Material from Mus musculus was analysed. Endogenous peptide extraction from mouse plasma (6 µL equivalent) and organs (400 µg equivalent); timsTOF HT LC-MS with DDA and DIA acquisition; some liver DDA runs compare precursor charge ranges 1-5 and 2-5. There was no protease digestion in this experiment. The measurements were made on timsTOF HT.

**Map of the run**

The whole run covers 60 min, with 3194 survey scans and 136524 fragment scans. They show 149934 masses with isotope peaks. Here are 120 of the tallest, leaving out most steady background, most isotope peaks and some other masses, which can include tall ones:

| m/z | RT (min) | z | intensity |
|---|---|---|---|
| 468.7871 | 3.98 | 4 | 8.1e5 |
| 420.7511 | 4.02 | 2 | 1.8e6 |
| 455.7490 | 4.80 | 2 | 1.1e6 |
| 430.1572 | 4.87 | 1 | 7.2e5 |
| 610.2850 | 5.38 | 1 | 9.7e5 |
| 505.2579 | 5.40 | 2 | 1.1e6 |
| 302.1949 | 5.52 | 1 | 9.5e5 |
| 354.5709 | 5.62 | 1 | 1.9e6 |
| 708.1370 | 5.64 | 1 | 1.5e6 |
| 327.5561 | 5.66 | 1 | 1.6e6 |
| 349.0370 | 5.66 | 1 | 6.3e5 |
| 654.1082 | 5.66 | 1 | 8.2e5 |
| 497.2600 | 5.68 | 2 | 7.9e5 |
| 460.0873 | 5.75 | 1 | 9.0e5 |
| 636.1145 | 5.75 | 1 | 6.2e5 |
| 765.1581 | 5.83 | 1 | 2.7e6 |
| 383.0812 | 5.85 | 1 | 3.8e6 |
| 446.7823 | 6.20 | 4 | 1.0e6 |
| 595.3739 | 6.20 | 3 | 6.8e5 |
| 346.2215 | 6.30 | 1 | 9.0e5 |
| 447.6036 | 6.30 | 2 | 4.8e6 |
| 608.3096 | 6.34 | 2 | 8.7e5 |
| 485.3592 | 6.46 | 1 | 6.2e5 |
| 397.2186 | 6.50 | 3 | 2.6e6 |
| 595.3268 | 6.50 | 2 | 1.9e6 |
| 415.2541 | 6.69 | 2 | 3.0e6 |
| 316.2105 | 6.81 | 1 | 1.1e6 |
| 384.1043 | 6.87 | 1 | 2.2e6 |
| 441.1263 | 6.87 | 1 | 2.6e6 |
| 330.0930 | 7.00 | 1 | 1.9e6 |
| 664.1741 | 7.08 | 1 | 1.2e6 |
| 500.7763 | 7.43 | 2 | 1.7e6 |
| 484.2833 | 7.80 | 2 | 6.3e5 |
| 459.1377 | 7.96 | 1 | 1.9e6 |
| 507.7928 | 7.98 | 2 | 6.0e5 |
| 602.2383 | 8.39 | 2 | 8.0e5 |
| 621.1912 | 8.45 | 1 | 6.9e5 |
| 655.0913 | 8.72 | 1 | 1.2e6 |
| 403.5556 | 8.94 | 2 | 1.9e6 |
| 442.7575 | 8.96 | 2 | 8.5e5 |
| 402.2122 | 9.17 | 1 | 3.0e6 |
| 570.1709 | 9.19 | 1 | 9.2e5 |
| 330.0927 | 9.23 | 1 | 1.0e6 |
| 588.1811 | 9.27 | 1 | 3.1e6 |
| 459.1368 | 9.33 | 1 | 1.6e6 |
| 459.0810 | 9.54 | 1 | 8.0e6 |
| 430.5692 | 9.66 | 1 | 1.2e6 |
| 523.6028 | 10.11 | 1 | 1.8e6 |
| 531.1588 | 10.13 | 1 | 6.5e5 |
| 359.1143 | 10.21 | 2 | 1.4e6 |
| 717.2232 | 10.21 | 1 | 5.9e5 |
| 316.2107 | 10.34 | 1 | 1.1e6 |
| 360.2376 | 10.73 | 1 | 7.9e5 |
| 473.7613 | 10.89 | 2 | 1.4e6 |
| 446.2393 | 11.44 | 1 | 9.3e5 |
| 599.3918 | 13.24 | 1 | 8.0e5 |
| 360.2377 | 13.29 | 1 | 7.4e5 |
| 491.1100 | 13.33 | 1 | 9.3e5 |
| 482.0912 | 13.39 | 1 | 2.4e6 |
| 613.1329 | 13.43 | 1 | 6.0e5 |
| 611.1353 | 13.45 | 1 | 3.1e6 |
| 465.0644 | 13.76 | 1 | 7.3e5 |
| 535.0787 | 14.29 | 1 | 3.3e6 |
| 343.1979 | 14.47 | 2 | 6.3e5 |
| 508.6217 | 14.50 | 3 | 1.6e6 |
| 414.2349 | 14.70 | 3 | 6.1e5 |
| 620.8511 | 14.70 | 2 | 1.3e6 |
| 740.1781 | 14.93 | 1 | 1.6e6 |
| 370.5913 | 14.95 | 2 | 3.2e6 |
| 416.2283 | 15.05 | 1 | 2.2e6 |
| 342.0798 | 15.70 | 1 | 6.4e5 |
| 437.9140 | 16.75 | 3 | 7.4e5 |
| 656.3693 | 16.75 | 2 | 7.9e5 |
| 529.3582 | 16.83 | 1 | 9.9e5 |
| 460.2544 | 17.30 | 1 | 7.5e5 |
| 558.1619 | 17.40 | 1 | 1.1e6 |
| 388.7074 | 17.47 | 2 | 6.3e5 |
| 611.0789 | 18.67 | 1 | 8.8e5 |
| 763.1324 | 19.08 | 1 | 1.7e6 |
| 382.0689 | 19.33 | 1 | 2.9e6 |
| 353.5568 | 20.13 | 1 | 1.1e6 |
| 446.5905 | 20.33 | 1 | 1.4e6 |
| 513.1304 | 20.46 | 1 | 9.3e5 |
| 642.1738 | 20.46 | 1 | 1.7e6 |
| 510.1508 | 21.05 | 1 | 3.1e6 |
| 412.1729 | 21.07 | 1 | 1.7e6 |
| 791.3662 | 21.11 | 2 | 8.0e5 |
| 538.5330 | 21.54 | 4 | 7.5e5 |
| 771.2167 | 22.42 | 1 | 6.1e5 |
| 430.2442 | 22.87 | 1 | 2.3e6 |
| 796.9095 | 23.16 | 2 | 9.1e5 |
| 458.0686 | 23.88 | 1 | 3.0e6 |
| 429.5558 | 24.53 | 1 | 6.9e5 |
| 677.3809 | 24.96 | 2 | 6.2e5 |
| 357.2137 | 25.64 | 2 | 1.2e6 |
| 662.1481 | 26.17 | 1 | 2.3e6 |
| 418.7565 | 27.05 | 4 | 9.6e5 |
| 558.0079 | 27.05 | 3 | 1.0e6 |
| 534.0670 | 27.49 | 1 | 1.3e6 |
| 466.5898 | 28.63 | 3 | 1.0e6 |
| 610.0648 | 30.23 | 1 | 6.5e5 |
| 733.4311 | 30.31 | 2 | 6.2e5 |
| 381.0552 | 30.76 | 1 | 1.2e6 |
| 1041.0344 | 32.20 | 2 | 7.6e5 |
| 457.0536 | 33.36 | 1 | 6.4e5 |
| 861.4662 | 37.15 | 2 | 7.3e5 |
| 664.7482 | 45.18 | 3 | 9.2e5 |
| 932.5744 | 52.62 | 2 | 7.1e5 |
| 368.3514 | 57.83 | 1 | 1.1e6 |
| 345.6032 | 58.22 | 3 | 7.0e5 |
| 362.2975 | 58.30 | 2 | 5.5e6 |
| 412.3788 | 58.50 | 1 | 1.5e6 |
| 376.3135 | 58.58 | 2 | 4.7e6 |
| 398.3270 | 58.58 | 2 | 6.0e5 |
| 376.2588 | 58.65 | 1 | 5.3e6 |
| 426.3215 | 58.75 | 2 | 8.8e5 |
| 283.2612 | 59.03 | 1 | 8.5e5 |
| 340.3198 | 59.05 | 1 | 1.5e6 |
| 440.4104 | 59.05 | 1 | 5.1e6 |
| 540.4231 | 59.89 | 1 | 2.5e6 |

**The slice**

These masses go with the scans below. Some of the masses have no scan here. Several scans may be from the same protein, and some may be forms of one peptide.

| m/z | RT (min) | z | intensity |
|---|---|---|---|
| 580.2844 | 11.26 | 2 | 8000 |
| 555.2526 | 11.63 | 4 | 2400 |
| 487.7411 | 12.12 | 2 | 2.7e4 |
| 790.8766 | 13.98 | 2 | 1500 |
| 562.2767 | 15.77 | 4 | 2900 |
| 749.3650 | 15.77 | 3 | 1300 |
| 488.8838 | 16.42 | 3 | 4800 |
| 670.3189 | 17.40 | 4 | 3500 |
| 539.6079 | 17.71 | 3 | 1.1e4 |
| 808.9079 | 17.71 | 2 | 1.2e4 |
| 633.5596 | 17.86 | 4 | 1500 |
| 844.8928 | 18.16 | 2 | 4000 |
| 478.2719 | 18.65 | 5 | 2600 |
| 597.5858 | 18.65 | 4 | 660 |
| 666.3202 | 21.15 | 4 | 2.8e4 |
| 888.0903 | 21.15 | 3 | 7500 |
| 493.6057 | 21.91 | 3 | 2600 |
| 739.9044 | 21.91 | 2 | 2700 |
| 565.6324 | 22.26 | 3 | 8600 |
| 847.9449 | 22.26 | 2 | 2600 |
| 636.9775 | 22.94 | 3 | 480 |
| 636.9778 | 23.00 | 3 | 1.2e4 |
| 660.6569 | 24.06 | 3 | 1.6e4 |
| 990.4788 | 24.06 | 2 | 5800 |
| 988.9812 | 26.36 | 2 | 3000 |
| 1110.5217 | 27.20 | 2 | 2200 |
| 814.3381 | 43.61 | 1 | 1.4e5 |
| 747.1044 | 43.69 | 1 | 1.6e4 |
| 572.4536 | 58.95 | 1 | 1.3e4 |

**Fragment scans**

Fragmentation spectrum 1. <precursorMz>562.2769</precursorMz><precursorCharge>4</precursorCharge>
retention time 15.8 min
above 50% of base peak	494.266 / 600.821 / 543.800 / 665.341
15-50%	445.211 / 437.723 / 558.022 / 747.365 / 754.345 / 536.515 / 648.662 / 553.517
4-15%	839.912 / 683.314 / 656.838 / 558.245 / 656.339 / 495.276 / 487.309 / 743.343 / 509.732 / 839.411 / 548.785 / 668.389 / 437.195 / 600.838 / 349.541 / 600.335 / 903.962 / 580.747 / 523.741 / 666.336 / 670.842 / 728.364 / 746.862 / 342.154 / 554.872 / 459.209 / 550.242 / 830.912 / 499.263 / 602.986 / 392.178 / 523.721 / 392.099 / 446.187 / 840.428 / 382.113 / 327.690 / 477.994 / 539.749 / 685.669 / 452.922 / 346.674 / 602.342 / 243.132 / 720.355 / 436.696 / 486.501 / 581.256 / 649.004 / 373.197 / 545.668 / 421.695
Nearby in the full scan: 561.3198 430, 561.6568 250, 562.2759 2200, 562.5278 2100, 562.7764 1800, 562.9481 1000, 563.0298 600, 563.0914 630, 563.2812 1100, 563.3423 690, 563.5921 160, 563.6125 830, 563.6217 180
Putative IDs:
#1 SSEHKNAYENVLEEEGRVR, 0.99
From: PDZK1-interacting protein 1 (Pdzk1ip1, Q9CQH0)
Labelled peaks: y8++ = 494.27, y10++ = 600.82, y9++ = 543.80, y11++ = 665.34, y7++ = 437.72, parent-NH3++++ = 558.02, b7 = 754.35, y14++ isotope = 839.91, b6 = 683.31, y11-NH3++ = 656.84, y11-H2O++ = 656.34, y4 = 487.31, y14++ = 839.41, b10++ = 580.75, y6-NH3 = 728.36, y12++ = 746.86, b6++ = 342.15, b8++ = 459.21, y14-NH3++ = 830.91, b9++ = 523.72, LE internal = 243.13, y18+++ = 720.36, y16++++ = 486.50, y6++ = 373.20

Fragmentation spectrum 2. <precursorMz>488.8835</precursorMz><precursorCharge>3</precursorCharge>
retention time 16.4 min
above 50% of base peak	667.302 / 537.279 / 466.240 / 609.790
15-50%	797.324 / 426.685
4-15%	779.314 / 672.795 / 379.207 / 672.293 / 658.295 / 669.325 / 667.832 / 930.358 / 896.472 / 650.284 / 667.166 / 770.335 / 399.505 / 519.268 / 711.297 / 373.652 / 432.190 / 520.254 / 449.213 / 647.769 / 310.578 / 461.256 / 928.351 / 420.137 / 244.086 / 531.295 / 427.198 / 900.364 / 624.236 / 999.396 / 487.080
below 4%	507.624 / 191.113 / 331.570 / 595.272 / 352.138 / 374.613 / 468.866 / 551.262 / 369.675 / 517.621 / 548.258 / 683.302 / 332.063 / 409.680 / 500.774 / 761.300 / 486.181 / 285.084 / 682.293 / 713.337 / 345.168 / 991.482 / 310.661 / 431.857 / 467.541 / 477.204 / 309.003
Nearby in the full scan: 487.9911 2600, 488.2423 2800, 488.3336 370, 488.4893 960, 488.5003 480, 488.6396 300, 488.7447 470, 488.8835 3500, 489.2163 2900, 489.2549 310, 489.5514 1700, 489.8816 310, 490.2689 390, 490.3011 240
Putative IDs:
#1 MDGRYSSMASGFR, 0.99
From: PDZK1-interacting protein 1 (Pdzk1ip1, Q9CQH0)
Labelled peaks: y12++ = 667.30, y5 = 537.28, y4 = 466.24, y11++ = 609.79, b7 = 797.32, b7-H2O = 779.31, y3 = 379.21, y12-H2O++ = 658.30, y5-H2O = 519.27, y5-NH3 = 520.25, y4-NH3 = 449.21, b8 = 928.35, a8 = 900.36, b9 = 999.40

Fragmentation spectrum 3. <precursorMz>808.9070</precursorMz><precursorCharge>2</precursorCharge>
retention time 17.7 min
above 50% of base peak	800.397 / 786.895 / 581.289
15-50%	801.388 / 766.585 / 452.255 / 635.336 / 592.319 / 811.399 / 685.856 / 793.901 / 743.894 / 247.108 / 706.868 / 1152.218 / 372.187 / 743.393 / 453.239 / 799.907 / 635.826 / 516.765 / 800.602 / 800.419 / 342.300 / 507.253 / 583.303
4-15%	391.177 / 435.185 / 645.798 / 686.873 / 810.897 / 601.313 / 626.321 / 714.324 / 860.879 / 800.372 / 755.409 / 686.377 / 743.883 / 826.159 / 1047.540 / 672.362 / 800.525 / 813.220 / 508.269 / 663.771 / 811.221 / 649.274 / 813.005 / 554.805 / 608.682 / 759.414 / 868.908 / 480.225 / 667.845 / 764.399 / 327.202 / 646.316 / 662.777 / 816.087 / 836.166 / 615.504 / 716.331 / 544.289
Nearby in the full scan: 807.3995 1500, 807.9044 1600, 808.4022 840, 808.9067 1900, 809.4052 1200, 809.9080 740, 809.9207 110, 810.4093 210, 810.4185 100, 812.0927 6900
Putative IDs:
#1 NVLEEEGRVRSTPM, 0.98
From: PDZK1-interacting protein 1 (Pdzk1ip1, Q9CQH0)
Labelled peaks: parent-NH3++ = 800.40, y10++ = 581.29, b11++ = 635.34, b12++ = 685.86, y2 = 247.11, parent-H2O++ = 799.91, y9++ = 516.77, b10-NH3++ = 583.30, y4 = 435.19, y11++ = 645.80, b11-H2O++ = 626.32, b6 = 714.32, y6-H2O = 672.36, b3 = 327.20

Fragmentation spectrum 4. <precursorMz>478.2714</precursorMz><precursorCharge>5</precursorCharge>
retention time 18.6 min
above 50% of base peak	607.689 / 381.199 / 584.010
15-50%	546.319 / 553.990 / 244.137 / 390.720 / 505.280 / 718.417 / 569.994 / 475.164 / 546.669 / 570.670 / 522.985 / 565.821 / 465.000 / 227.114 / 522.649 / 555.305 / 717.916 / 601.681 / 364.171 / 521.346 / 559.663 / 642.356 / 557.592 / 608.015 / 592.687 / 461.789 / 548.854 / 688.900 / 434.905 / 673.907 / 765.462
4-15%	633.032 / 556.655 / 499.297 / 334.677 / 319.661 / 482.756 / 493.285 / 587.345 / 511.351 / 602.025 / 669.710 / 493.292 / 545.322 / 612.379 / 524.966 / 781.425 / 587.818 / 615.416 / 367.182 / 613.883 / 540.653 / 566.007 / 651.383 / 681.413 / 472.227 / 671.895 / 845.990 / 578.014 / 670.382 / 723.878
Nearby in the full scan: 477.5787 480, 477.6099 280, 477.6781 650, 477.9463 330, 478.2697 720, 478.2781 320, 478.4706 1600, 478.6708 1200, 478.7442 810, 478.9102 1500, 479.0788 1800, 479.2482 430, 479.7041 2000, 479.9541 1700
Putative IDs:
#1 SRHWAGQGQRQGPGLRTRLLI, 0.90
From: Protein SCO2 homolog, mitochondrial (Sco2, Q8VCL2)
Labelled peaks: y17+++ = 607.69, b3 = 381.20, y16+++ = 584.01, b2 = 244.14, b2-NH3 = 227.11, b3-NH3 = 364.17, b5++ = 319.66, y18+++ = 669.71, y11++ = 612.38, y5 = 615.42, PGLRTR internal = 681.41

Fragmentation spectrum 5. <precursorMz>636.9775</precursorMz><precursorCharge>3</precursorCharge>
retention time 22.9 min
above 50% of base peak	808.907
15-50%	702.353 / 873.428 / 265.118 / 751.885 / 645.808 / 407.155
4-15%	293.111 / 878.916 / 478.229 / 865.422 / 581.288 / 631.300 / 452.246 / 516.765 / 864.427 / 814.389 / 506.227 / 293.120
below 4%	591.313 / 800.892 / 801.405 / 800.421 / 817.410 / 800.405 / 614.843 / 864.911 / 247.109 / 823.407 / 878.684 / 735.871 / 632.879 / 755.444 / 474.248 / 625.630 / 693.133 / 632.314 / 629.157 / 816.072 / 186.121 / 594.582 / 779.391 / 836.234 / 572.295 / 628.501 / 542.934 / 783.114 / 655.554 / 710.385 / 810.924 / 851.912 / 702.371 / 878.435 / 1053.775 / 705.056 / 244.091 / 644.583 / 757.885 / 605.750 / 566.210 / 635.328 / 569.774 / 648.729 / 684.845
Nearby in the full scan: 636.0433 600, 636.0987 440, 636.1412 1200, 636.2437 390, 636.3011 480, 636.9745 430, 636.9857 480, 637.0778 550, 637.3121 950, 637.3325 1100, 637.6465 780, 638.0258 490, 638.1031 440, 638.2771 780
Relative to scan 3, the neutral mass is about 292.11 Da heavier. The peaks in common include that scan's y2, y9++, y10++ and y11++.
Putative IDs:
#1 YENVLEEEGRVRSTPM, 0.99
From: PDZK1-interacting protein 1 (Pdzk1ip1, Q9CQH0)
Labelled peaks: y14++ = 808.91, y12++ = 702.35, y15++ = 873.43, a2 = 265.12, y13++ = 751.89, y11++ = 645.81, b3 = 407.16, b2 = 293.11, a4 = 478.23, y10++ = 581.29, parent-NH3+++ = 631.30, y8++ = 452.25, y9++ = 516.77, y15-H2O++ = 864.43, b4 = 506.23, y15-NH3++ = 864.91, y2 = 247.11, EN internal = 244.09

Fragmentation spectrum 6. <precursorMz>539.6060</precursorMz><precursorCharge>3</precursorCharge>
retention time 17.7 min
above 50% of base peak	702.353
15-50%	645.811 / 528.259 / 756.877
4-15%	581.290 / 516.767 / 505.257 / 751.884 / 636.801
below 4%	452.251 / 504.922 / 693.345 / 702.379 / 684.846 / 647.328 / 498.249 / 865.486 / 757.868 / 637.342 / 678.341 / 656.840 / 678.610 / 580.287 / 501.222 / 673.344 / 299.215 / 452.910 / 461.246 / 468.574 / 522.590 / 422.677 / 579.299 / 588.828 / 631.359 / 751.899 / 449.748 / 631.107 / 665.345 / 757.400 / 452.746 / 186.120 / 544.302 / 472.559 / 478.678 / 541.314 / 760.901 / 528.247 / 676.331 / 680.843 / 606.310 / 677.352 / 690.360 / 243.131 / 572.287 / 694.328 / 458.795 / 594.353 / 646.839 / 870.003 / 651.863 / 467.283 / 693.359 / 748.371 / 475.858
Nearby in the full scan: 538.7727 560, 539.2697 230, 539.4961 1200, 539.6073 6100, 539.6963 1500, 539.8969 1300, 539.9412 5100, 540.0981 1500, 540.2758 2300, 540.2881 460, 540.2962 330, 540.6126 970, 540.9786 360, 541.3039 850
The same neutral mass as scan 3, at another charge and at about the same time. The peaks in common include that scan's y9++, y10++ and y11++.
Putative IDs:
#1 NVLEEEGRVRSTPM, 0.99
From: PDZK1-interacting protein 1 (Pdzk1ip1, Q9CQH0)
Labelled peaks: y12++ = 702.35, y11++ = 645.81, y10++ = 581.29, y9++ = 516.77, b9-NH3++ = 505.26, y13++ = 751.88, y11-H2O++ = 636.80, y8++ = 452.25, y12-H2O++ = 693.35, LEEE internal = 501.22, y6-NH3 = 673.34, y12+++ = 468.57, b12-NH3++ = 677.35, y6 = 690.36, y10-H2O++ = 572.29

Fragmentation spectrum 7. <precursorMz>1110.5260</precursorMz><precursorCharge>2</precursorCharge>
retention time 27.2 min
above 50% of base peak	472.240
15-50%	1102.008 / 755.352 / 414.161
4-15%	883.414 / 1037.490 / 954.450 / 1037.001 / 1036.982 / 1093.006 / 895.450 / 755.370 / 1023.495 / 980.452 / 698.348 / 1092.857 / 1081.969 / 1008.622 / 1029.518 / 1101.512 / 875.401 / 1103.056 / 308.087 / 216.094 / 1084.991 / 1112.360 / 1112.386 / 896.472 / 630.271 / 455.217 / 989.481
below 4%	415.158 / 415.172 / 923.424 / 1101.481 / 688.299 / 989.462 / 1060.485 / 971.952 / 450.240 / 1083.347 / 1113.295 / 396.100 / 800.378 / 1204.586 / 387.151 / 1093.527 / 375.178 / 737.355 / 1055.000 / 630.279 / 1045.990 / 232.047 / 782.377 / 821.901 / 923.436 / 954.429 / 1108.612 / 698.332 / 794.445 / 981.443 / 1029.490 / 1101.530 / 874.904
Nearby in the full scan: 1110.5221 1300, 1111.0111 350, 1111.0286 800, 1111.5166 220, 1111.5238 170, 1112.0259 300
Putative IDs:
#1 NESTPTGITDHIAQGPEPNLE, 0.99
From: OCIA domain-containing protein 1 (Ociad1, Q9CRD0)
Labelled peaks: y4 = 472.24, parent-NH3++ = 1102.01, y7 = 755.35, b4-H2O = 414.16, y8 = 883.41, y9 = 954.45, b20++ = 1037.00, b19++ = 980.45, parent-H2O++ = 1101.51, b17++ isotope = 875.40, a2 = 216.09, b6 = 630.27, y4-NH3 = 455.22, b19-NH3++ = 971.95, b8 = 800.38, y11 = 1204.59, y7-H2O = 737.36, b8-H2O = 782.38, b18++ = 923.44, y6 = 698.33, b17++ = 874.90

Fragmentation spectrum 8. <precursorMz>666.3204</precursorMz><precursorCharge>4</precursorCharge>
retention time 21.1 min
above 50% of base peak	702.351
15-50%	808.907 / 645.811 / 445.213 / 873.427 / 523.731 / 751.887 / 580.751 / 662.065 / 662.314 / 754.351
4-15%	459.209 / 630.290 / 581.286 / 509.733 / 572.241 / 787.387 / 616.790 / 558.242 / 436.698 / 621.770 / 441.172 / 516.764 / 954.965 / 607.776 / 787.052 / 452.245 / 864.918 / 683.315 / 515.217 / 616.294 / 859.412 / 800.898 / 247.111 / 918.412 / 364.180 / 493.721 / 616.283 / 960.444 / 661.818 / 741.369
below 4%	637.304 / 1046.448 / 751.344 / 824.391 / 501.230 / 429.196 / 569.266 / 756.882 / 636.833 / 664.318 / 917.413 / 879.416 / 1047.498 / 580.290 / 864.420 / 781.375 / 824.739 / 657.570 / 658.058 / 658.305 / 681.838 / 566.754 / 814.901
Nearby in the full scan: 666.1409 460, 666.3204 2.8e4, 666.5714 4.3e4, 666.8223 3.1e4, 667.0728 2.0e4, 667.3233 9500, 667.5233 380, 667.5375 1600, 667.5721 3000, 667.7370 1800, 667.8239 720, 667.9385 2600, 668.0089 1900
Relative to scan 1, the neutral mass is about 416.17 Da heavier. Recurring here: scan 1's b6, b7, b8++, b9++ and b10++. Moved by the same mass, divided by the ion's charge: that scan's y6++ to 581.29 (y10++ here), y7++ to 645.81 (y11++ here), y8++ to 702.35 (y12++ here), y9++ to 751.89 (y13++ here), y10++ to 808.91 (y14++ here).
Putative IDs:
#1 SSEHKNAYENVLEEEGRVRSTPM, 0.99
From: PDZK1-interacting protein 1 (Pdzk1ip1, Q9CQH0)
Labelled peaks: y12++ = 702.35, y14++ = 808.91, y11++ = 645.81, y15++ = 873.43, b9++ = 523.73, y13++ = 751.89, b10++ = 580.75, parent-NH3++++ = 662.07, parent-NH3++++ isotope = 662.31, b7 = 754.35, b8++ = 459.21, b11++ = 630.29, y10++ = 581.29, b10-NH3++ = 572.24, y20+++ isotope = 787.39, b11-NH3++ = 621.77, b4 = 441.17, y9++ = 516.76, y16++ = 954.97, y20+++ = 787.05, y8++ = 452.25, y15-NH3++ = 864.92, b6 = 683.32, b9-NH3++ = 515.22, y2 = 247.11, parent-H2O++++ = 661.82, y19+++ = 741.37, y11-NH3++ = 637.30, b9 = 1046.45, b13++ = 751.34, b13+++ = 501.23, b5 = 569.27, b8 = 917.41, y18++ = 1047.50, y15-H2O++ = 864.42, b17+++ = 658.31

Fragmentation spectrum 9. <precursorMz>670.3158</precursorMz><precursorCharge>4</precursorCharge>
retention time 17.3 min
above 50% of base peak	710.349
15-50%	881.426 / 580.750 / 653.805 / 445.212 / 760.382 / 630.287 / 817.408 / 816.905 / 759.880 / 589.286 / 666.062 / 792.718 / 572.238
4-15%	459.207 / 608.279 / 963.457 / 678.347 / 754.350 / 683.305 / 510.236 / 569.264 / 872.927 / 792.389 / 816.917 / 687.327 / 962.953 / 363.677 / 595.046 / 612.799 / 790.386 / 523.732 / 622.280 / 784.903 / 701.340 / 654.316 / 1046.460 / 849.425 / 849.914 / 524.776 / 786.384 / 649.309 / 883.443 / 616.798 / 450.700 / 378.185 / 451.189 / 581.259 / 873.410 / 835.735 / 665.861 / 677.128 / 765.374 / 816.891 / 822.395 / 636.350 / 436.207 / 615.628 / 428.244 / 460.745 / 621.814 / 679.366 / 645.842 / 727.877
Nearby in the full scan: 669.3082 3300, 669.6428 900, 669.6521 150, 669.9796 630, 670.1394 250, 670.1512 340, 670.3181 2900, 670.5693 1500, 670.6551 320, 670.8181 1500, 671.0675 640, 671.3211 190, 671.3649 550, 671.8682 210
Against scan 8, this peptide measures about 15.98 Da heavier. Shared peaks include that scan's b5, b6, b7, b8++, b9, b9++, b10++ and b11++. Shifted by that mass, divided by the ion's charge: that scan's y10++ to 589.29, y11++ to 653.81, y12++ to 710.35, y13++ to 759.88, y14++ to 816.91.
Putative IDs:
#1 SSEHKNAYENVLEEEGRVRSTPM(ox), 0.98
From: PDZK1-interacting protein 1 (Pdzk1ip1, Q9CQH0)
Labelled peaks: y12++ = 710.35, y15++ = 881.43, b10++ = 580.75, y11++ = 653.81, y13++ isotope = 760.38, b11++ = 630.29, y14++ isotope = 817.41, y14++ = 816.91, y13++ = 759.88, y10++ = 589.29, parent-NH3++++ = 666.06, y20+++ isotope = 792.72, b10-NH3++ = 572.24, b8++ = 459.21, y16++ isotope = 963.46, y12-CH4SO++ = 678.35, b7 = 754.35, b6 = 683.31, b5 = 569.26, y15-NH3++ = 872.93, y20+++ = 792.39, y16++ = 962.95, b9++ = 523.73, y14-CH4SO++ = 784.90, y12-H2O++ = 701.34, parent-CH4SO++++ = 654.32, b9 = 1046.46, y15-CH4SO++ = 849.43, b8-NH3++ = 450.70, y4 = 451.19, y11+++ = 436.21

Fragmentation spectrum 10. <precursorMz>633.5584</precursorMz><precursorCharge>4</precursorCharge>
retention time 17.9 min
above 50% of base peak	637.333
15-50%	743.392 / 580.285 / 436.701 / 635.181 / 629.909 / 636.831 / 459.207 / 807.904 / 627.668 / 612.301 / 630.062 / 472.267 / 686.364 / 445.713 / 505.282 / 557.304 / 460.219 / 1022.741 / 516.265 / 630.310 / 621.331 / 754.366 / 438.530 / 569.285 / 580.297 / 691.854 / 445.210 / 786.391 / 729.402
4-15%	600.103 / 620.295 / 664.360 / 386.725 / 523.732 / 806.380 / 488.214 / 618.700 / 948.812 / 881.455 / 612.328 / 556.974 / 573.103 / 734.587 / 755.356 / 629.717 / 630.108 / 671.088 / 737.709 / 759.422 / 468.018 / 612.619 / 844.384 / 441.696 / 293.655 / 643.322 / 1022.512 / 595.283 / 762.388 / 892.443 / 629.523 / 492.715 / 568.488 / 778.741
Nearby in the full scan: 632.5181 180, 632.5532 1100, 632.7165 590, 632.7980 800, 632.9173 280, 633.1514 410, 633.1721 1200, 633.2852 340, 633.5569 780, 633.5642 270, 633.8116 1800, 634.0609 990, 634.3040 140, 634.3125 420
Compared with scan 8, this peptide measures about 131.05 Da lighter. Recurring here: that scan's b8++ and b9++. Shifted by that mass, divided by the ion's charge: that scan's y8++ to 386.73 (y7++ here), y11++ to 580.29 (y10++ here), y12++ to 636.83 (y11++ here), y13++ to 686.36 (y12++ here), y14++ to 743.39 (y13++ here).
Putative IDs:
#1 SSEHKNAYENVLEEEGRVRSTP, 0.90
From: PDZK1-interacting protein 1 (Pdzk1ip1, Q9CQH0)
Labelled peaks: y13++ = 743.39, y10++ = 580.29, y11++ = 636.83, b8++ = 459.21, y14++ = 807.90, y12++ = 686.36, y20+++ = 786.39, y7++ = 386.73, b9++ = 523.73

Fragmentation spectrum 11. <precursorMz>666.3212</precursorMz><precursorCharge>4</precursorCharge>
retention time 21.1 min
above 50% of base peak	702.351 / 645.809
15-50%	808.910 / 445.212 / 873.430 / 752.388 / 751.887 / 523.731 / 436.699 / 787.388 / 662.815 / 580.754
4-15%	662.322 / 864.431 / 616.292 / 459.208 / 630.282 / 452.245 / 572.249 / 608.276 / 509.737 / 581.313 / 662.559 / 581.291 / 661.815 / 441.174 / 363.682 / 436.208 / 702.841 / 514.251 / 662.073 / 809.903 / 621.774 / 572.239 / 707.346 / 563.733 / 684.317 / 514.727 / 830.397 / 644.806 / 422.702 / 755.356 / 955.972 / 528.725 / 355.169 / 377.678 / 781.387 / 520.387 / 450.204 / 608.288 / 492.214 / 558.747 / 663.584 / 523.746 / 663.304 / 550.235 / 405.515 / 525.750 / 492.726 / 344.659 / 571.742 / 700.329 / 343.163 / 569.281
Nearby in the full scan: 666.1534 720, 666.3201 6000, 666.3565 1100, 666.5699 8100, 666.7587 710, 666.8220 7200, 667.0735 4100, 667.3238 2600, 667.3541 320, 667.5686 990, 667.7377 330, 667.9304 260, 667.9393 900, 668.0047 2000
The same precursor as scan 8 and at about the same time. The peaks in common include scan 8's b11++, y8++, y10++, y11++, y12++, y13++, y14++ and y15++.
Putative IDs:
#1 SSEHKNAYENVLEEEGRVRSTPM, 0.90
From: PDZK1-interacting protein 1 (Pdzk1ip1, Q9CQH0)
Labelled peaks: y12++ = 702.35, y11++ = 645.81, y14++ = 808.91, y15++ = 873.43, y13++ isotope = 752.39, y13++ = 751.89, b9++ = 523.73, b10++ = 580.75, y15-H2O++ = 864.43, b8++ = 459.21, b11++ = 630.28, y8++ = 452.25, y10++ = 581.29, parent-H2O++++ = 661.82, b4 = 441.17, b11-NH3++ = 621.77, b10-NH3++ = 572.24, b9-H2O++ = 514.73, b7++ = 377.68, b8-H2O++ = 450.20, b10-H2O++ = 571.74, ENV internal = 343.16

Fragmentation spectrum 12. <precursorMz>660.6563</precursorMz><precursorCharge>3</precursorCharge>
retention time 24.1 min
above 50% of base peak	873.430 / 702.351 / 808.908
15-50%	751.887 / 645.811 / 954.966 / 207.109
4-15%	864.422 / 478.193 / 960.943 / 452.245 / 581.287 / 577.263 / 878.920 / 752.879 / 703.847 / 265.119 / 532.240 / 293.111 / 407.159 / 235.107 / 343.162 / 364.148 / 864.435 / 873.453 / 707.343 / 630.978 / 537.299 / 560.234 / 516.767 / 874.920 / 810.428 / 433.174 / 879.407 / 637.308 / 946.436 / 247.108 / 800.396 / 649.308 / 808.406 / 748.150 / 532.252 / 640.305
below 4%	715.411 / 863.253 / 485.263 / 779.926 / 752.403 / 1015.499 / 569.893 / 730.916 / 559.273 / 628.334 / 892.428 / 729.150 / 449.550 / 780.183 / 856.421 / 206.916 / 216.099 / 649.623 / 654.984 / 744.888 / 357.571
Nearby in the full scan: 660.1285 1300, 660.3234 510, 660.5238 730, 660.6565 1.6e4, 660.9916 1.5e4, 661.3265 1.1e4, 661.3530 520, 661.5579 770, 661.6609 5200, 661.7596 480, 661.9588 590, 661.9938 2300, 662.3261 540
Relative to scan 5, the neutral mass is about 71.04 Da heavier. Recurring here: that scan's y2, y8++, y9++, y10++, y12++, y13++, y14++ and y15++. Moved by the same mass: that scan's b2 to 364.15 (b3 here), b3 to 478.19 (b4 here), b4 to 577.26 (b5 here).
Putative IDs:
#1 AYENVLEEEGRVRSTPM, 0.99
From: PDZK1-interacting protein 1 (Pdzk1ip1, Q9CQH0)
Labelled peaks: y15++ = 873.43, y12++ = 702.35, y14++ = 808.91, y13++ = 751.89, y16++ = 954.97, y15-H2O++ = 864.42, b4 = 478.19, y8++ = 452.25, y10++ = 581.29, b5 = 577.26, YE-CO internal = 265.12, YE internal = 293.11, YEN internal = 407.16, b2 = 235.11, ENV internal = 343.16, b3 = 364.15, b5-NH3 = 560.23, y9++ = 516.77, y16-NH3++ = 946.44, y2 = 247.11, y14-NH3++ = 800.40, y9-NH3 = 1015.50, parent-NH3+++ = 654.98

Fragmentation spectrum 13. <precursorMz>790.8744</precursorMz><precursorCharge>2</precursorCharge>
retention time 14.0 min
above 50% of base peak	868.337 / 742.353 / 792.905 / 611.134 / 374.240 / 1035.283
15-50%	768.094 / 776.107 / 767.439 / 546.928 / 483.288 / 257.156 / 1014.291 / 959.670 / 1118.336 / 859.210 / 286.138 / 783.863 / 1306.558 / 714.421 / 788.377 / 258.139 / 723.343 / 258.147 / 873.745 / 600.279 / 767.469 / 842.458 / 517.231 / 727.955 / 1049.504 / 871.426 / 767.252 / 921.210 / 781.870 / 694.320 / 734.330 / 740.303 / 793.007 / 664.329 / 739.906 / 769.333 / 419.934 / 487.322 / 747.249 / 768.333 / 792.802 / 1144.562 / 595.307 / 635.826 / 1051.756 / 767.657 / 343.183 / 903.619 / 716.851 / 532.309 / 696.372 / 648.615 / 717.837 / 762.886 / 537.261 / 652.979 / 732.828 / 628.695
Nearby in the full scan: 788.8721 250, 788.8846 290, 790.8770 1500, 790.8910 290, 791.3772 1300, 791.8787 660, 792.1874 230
Putative IDs:
#1 PPQDGEDEPELVQK, 0.90
From: ATP-dependent Clp protease proteolytic subunit, mitochondrial (Clpp, O88696)
Labelled peaks: b8 = 868.34, y13++ = 742.35, y3 = 374.24, b12 = 1306.56, y2-NH3 = 258.15, y7 = 842.46, parent-H2O++ = 781.87, y4 = 487.32

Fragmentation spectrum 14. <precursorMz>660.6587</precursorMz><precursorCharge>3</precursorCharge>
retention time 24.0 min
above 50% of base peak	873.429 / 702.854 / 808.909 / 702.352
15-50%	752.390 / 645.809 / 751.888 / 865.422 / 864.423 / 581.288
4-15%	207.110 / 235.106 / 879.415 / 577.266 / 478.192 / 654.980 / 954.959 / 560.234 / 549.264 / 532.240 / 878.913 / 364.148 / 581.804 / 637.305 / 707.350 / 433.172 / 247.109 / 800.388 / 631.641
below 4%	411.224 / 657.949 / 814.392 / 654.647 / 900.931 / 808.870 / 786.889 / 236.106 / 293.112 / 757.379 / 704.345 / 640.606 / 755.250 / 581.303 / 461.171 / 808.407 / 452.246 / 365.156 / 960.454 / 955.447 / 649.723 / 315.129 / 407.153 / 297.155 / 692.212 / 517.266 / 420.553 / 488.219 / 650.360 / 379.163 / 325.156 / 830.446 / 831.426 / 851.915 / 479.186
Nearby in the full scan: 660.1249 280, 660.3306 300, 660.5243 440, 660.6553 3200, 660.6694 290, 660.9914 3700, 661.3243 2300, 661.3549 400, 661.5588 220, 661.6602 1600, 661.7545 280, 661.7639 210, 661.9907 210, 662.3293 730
The same precursor as scan 12 and at about the same time. Shared peaks include that scan's y2, y8++, y10++, y12++, y13++, y14++, y15++ and y16++.
Putative IDs:
#1 AYENVLEEEGRVRSTPM, 0.99
From: PDZK1-interacting protein 1 (Pdzk1ip1, Q9CQH0)
Labelled peaks: y15++ = 873.43, y12++ isotope = 702.85, y14++ = 808.91, y12++ = 702.35, y13++ isotope = 752.39, b11++ = 645.81, y13++ = 751.89, y15-H2O++ = 864.42, y10++ = 581.29, a2 = 207.11, b2 = 235.11, b5 = 577.27, b4 = 478.19, parent-NH3+++ = 654.98, y16++ = 954.96, b5-NH3 = 560.23, a5 = 549.26, b3 = 364.15, y11-NH3++ = 637.31, y2 = 247.11, y14-NH3++ = 800.39, parent-H2O+++ = 654.65, b2 isotope = 236.11, YE internal = 293.11, b4-NH3 = 461.17, y8++ = 452.25

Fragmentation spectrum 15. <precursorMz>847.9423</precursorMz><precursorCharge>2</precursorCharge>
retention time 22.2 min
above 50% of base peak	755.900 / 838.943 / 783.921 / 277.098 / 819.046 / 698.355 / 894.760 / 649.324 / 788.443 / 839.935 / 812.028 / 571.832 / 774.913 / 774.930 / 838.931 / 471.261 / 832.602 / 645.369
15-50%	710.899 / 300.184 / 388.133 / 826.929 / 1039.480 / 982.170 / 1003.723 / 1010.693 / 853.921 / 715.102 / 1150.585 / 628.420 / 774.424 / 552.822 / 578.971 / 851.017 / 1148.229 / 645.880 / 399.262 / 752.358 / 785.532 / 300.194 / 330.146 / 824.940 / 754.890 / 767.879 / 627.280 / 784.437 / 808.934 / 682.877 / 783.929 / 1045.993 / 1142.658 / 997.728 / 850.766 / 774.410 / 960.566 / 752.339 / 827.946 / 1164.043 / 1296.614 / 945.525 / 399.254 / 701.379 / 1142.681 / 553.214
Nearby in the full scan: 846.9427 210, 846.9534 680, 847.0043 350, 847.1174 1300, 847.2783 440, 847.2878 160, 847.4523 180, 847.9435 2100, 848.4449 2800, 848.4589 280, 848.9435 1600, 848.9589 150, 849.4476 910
Putative IDs:
#1 SVLVKEMRKAFEEE, 0.99
From: Chitinase-like protein 3 (Chil3, O35744)
Labelled peaks: parent-H2O++ = 838.94, y2 = 277.10, y11++ = 698.36, b10++ = 571.83, b11++ = 645.37, y3-H2O = 388.13, y8 = 1039.48, b4 = 399.26, b3 = 300.19, y12++ = 754.89, b13++ = 774.41, y6 = 752.34, y10 = 1296.61, b12-NH3++ = 701.38, b10 = 1142.68, y4 = 553.21

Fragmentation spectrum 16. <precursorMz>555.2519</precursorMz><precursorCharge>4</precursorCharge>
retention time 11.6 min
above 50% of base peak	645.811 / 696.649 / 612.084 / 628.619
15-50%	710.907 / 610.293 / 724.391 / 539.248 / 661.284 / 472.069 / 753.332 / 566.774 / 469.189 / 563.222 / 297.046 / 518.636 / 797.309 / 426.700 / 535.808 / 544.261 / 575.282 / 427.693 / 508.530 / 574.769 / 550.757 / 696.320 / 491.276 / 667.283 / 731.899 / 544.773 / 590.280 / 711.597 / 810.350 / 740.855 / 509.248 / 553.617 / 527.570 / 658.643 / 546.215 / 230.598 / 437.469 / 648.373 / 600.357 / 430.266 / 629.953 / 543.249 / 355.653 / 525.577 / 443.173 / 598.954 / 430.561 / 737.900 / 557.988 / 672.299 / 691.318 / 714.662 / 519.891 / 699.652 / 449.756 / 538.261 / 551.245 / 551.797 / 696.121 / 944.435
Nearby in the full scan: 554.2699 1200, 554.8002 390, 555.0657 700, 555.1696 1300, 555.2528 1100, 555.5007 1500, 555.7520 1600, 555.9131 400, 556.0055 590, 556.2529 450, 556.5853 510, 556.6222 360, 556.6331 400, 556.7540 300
Putative IDs:
#1 MDGRYSSMASGFRSSEHKNA, 0.90
From: PDZK1-interacting protein 1 (Pdzk1ip1, Q9CQH0)
Labelled peaks: y12++ = 645.81, y11++ = 610.29, y10++ = 566.77, b11-H2O++ = 563.22, b7 = 797.31, parent-H2O++++ = 550.76, y19+++ = 696.32, EHKN internal = 509.25, b4++ = 230.60, b6++ = 355.65, b4-NH3 = 443.17, b18+++ = 672.30, y9++ = 538.26

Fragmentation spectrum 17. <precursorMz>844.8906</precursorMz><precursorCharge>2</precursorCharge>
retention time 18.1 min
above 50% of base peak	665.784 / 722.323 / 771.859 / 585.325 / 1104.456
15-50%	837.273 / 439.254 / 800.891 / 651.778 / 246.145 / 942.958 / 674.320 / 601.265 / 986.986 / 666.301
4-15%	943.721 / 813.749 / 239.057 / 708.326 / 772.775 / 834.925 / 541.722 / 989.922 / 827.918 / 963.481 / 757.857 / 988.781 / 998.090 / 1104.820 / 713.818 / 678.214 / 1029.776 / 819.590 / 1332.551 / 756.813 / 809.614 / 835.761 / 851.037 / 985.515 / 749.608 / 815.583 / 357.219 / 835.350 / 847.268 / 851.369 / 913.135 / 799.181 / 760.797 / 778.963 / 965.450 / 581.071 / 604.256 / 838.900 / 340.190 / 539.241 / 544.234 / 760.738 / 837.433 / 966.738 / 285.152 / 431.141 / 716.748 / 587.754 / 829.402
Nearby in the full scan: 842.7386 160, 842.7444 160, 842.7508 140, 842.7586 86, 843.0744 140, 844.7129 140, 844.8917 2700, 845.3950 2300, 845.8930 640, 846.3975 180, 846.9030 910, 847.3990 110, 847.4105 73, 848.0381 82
Putative IDs:
#1 VHPPQDGEDEPELVQ, 0.99
From: ATP-dependent Clp protease proteolytic subunit, mitochondrial (Clpp, O88696)
Labelled peaks: b12++ = 665.78, b13++ = 722.32, b14++ = 771.86, y5 = 585.33, b10 = 1104.46, PELV internal = 439.25, y2 = 246.15, b6 = 674.32, b11++ = 601.27, b13-NH3++ = 713.82, PEL internal = 340.19, GEDE internal = 431.14, y7 = 829.40

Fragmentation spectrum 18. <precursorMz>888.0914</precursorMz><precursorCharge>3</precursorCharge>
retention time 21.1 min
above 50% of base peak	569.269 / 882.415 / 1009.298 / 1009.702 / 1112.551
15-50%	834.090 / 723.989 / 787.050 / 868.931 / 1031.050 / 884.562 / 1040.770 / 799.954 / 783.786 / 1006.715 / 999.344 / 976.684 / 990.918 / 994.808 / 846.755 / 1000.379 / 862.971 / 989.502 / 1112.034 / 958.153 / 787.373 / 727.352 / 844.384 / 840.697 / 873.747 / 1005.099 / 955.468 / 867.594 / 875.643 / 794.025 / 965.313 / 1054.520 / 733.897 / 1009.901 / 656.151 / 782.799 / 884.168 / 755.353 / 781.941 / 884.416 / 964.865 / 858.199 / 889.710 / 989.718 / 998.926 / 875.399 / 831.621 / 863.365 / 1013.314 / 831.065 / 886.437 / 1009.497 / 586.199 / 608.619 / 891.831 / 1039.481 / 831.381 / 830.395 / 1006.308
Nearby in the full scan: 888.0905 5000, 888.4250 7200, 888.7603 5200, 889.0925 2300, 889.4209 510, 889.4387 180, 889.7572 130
Putative IDs:
#1 SSEHKNAYENVLEEEGRVRSTPM, 0.60
From: PDZK1-interacting protein 1 (Pdzk1ip1, Q9CQH0), if the peptide is right
Labelled peaks: b5 = 569.27, parent-NH3+++ = 882.42, y20+++ = 787.05

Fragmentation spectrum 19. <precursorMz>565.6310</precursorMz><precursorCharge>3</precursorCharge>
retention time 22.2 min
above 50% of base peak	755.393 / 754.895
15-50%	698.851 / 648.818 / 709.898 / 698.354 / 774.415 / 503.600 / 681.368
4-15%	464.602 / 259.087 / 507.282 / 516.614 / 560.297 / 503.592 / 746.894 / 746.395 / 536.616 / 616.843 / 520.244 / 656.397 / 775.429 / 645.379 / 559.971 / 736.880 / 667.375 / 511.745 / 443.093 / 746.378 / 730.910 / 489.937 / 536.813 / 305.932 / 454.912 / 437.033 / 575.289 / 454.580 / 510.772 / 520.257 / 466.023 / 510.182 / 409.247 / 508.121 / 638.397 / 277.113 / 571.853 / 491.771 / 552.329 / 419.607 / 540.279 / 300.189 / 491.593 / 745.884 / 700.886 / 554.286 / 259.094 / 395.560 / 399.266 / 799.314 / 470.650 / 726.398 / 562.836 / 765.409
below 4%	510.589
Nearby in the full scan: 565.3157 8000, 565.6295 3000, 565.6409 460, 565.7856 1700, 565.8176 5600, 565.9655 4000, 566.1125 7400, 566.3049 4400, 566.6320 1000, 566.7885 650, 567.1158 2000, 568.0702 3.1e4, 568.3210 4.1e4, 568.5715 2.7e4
The same neutral mass as scan 15, at another charge and at about the same time. Shared peaks include that scan's b3, b4, b11++, b13++, y11++ and y12++.
Putative IDs:
#1 SVLVKEMRKAFEEE, 0.99
From: Chitinase-like protein 3 (Chil3, O35744)
Labelled peaks: y12++ isotope = 755.39, y12++ = 754.90, y11++ isotope = 698.85, y10++ = 648.82, b12++ = 709.90, y11++ = 698.35, b13++ = 774.42, y12+++ = 503.60, y8++ = 520.24, b6 = 656.40, b11++ = 645.38, y12-NH3++ = 746.38, b6-H2O = 638.40, b3 = 300.19, y12-H2O++ = 745.88, b12-H2O++ = 700.89, y2-H2O = 259.09, b4 = 399.27, b10-H2O++ = 562.84, b13-H2O++ = 765.41

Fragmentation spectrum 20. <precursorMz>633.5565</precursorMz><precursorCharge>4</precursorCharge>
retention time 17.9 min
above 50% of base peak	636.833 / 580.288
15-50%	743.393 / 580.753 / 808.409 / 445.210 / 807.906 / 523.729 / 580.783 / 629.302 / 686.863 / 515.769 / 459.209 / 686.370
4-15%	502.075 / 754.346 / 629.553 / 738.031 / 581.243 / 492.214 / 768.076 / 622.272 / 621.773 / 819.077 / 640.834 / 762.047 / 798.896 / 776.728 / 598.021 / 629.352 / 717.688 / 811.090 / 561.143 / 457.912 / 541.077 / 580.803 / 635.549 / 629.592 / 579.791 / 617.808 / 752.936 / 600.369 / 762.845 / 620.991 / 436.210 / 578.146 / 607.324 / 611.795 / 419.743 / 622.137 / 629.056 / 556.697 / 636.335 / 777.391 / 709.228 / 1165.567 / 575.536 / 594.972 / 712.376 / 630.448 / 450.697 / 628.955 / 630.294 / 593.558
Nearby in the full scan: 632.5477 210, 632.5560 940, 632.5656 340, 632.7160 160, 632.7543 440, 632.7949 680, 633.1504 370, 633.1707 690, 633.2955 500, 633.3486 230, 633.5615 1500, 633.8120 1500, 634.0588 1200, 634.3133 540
The same precursor as scan 10 and at about the same time. Shared peaks include scan 10's b8++, b9++, y10++, y11++, y12++, y13++ and y14++.
Putative IDs:
#1 SSEHKNAYENVLEEEGRVRSTP, 0.90
From: PDZK1-interacting protein 1 (Pdzk1ip1, Q9CQH0)
Labelled peaks: y11++ = 636.83, y10++ = 580.29, y13++ = 743.39, b10++ = 580.75, y14++ isotope = 808.41, y14++ = 807.91, b9++ = 523.73, parent-NH3++++ = 629.30, y9++ = 515.77, b8++ = 459.21, y12++ = 686.37, b7 = 754.35, parent-NH3++++ isotope = 629.55, b11-NH3++ isotope = 622.27, b11-NH3++ = 621.77, y14-H2O++ = 798.90, y12+++ = 457.91, parent-H2O++++ = 629.06, b8-NH3++ = 450.70, b11++ = 630.29

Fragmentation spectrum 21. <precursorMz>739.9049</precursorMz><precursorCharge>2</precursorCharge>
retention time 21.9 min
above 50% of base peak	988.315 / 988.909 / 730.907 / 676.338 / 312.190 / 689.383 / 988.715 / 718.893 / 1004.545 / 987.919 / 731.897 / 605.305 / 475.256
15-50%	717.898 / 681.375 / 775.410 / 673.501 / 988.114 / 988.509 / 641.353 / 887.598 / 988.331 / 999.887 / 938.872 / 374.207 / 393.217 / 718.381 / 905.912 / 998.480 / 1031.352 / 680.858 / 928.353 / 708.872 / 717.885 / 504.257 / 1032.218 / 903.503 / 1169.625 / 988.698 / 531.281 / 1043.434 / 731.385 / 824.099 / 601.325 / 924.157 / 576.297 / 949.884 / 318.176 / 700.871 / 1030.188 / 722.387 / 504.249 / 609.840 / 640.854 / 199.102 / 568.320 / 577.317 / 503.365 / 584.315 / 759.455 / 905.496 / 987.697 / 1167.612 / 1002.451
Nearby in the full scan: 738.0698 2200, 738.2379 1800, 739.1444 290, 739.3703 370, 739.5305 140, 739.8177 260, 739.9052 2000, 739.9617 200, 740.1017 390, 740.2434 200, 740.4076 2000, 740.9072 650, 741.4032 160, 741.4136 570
Putative IDs:
#1 TPLYTKVATWGNK, 0.99
From: Glutathione S-transferase Mu 4 (Gstm4, Q8R5I6)
Labelled peaks: parent-H2O++ = 730.91, y6 = 676.34, b3 = 312.19, y12++ = 689.38, y9 = 1004.55, y5 = 605.31, b4 = 475.26, y7 = 775.41, PLY internal = 374.21, y12-NH3++ = 680.86, y4 = 504.26, y8 = 903.50, parent-NH3++ = 731.39, b11-NH3++ = 601.33, b5 = 576.30, y3 = 318.18, b11++ = 609.84, y11++ = 640.85, y10++ = 584.32, y10 = 1167.61

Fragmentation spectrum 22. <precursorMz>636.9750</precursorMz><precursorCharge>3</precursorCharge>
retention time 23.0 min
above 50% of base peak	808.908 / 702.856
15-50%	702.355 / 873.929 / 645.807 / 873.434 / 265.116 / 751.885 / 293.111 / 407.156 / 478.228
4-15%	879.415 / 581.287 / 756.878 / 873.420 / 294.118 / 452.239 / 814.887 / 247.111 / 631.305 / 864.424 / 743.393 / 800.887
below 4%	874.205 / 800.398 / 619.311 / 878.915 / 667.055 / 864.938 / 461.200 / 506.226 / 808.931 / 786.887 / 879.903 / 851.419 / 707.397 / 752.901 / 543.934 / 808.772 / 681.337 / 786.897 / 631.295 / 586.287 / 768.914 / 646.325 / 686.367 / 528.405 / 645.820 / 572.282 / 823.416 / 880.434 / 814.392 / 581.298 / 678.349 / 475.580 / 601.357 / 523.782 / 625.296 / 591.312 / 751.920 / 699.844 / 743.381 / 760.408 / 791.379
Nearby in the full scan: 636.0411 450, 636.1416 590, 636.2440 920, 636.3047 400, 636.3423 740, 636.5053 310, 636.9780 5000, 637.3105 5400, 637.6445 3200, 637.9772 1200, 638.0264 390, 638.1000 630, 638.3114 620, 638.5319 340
The same precursor as scan 5 and at about the same time. Shared peaks include scan 5's y2, y8++, y10++, y11++, y12++, y13++, y14++ and y15++.
Putative IDs:
#1 YENVLEEEGRVRSTPM, 0.99
From: PDZK1-interacting protein 1 (Pdzk1ip1, Q9CQH0)
Labelled peaks: y14++ = 808.91, y12++ isotope = 702.86, y12++ = 702.36, y15++ isotope = 873.93, y11++ = 645.81, y15++ = 873.43, a2 = 265.12, y13++ = 751.89, b2 = 293.11, b3 = 407.16, a4 = 478.23, y10++ = 581.29, y8++ = 452.24, y2 = 247.11, parent-NH3+++ = 631.31, y15-H2O++ = 864.42, y14-NH3++ = 800.40, b5 = 619.31, b4 = 506.23, y10-H2O++ = 572.28, b15++ = 880.43, a5 = 591.31, y13-NH3++ = 743.38

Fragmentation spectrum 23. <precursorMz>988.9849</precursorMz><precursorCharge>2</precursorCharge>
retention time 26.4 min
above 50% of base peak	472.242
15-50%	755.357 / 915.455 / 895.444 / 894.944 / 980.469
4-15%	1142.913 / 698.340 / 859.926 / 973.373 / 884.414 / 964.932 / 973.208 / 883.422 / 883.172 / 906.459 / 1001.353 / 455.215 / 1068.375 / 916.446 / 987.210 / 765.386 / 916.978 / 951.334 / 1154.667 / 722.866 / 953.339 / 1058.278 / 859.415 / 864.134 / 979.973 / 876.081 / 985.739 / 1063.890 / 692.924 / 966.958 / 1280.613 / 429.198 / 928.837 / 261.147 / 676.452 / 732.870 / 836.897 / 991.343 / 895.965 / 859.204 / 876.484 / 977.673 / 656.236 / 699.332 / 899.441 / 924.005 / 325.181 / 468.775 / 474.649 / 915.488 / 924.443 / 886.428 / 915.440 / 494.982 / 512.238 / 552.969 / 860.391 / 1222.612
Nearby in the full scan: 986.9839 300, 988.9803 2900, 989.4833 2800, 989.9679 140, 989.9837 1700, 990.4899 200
Relative to scan 7, the neutral mass is about 243.08 Da lighter. Recurring here: that scan's y4, y6, y7 and y8. Shifted by that mass, divided by the ion's charge: that scan's b20++ to 915.46 (b18++ here).
Putative IDs:
#1 STPTGITDHIAQGPEPNLE, 0.90
From: OCIA domain-containing protein 1 (Ociad1, Q9CRD0)
Labelled peaks: y4 = 472.24, y7 = 755.36, b18++ = 915.46, y17++ isotope = 895.44, y17++ = 894.94, parent-NH3++ = 980.47, y6 = 698.34, y8 = 883.42, b18-H2O++ = 906.46, y4-NH3 = 455.22, parent-H2O++ = 979.97, y2 = 261.15, y17-NH3++ = 886.43, b12 = 1222.61

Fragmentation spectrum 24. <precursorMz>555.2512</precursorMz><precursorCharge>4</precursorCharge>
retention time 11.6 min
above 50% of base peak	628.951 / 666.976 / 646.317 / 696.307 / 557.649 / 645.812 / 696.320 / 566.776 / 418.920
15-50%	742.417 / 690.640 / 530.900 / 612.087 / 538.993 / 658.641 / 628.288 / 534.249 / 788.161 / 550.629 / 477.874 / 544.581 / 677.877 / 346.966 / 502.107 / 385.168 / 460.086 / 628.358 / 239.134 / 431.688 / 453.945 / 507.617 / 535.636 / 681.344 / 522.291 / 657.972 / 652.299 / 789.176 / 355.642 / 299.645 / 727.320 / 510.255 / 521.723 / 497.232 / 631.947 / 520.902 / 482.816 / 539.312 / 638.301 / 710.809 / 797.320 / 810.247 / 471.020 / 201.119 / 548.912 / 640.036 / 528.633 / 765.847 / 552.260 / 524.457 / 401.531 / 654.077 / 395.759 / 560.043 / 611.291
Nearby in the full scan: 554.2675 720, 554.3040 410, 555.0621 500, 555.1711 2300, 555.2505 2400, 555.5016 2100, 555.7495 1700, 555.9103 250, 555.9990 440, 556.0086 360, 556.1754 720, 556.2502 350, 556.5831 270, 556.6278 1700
Same precursor as scan 16 and at about the same time. Recurring here: that scan's b7, y10++, y12++ and y19+++.
Putative IDs:
#1 MDGRYSSMASGFRSSEHKNA, 0.90
From: PDZK1-interacting protein 1 (Pdzk1ip1, Q9CQH0)
Labelled peaks: y12++ isotope = 646.32, y12++ = 645.81, y19+++ = 696.32, y10++ = 566.78, y18+++ = 657.97, y5++ = 299.65, b7 = 797.32

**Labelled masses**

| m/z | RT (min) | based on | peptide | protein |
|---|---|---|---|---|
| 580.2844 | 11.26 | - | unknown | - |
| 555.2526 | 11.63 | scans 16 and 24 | MDGRYSSMASGFRSSEHKNA | Pdzk1ip1 |
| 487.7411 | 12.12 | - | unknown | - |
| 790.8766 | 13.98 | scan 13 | PPQDGEDEPELVQK | Clpp |
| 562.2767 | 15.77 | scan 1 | SSEHKNAYENVLEEEGRVR | Pdzk1ip1 |
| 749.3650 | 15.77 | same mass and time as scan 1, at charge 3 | SSEHKNAYENVLEEEGRVR | Pdzk1ip1 |
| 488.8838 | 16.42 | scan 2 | MDGRYSSMASGFR | Pdzk1ip1 |
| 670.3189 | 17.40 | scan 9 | SSEHKNAYENVLEEEGRVRSTPM(ox) | Pdzk1ip1 |
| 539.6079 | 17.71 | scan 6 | NVLEEEGRVRSTPM | Pdzk1ip1 |
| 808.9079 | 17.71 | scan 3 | NVLEEEGRVRSTPM | Pdzk1ip1 |
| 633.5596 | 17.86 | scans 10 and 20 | SSEHKNAYENVLEEEGRVRSTP | Pdzk1ip1 |
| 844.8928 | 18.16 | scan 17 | VHPPQDGEDEPELVQ | Clpp |
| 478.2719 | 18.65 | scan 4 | SRHWAGQGQRQGPGLRTRLLI | Sco2 |
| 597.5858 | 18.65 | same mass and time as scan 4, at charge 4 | SRHWAGQGQRQGPGLRTRLLI | Sco2 |
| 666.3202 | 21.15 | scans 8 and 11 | SSEHKNAYENVLEEEGRVRSTPM | Pdzk1ip1 |
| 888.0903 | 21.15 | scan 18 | SSEHKNAYENVLEEEGRVRSTPM (uncertain) | Pdzk1ip1, if the peptide is right |
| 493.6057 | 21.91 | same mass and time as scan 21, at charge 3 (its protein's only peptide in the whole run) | TPLYTKVATWGNK | Gstm4 (rests on one peptide) |
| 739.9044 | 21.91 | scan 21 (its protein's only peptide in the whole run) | TPLYTKVATWGNK | Gstm4 (rests on one peptide) |
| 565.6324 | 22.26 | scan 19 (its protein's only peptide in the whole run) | SVLVKEMRKAFEEE | Chil3 (rests on one peptide) |
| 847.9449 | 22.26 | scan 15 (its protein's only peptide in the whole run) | SVLVKEMRKAFEEE | Chil3 (rests on one peptide) |
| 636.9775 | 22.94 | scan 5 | YENVLEEEGRVRSTPM | Pdzk1ip1 |
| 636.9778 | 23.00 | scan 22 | YENVLEEEGRVRSTPM | Pdzk1ip1 |
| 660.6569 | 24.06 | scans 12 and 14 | AYENVLEEEGRVRSTPM | Pdzk1ip1 |
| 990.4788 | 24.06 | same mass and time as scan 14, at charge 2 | AYENVLEEEGRVRSTPM | Pdzk1ip1 |
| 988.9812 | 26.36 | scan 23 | STPTGITDHIAQGPEPNLE | Ociad1 |
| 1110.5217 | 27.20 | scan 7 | NESTPTGITDHIAQGPEPNLE | Ociad1 |
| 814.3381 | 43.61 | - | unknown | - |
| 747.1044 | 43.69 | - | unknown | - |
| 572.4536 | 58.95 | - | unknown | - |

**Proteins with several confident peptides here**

- Scans 1, 2, 3, 5, 6, 8, 9, 10, 11, 12, 14, 16, 20, 22 and 24: 8 peptides of PDZK1-interacting protein 1 (Pdzk1ip1, Q9CQH0). These scans cover residues 79-114 of its 114 residues. Scan 18 may belong here too.
- Scans 7 and 23: 2 peptides of OCIA domain-containing protein 1 (Ociad1, Q9CRD0). These scans cover residues 171-191 of its 247 residues.
- Scans 13 and 17: 2 peptides of ATP-dependent Clp protease proteolytic subunit, mitochondrial (Clpp, O88696). These scans cover residues 242-257 of its 272 residues.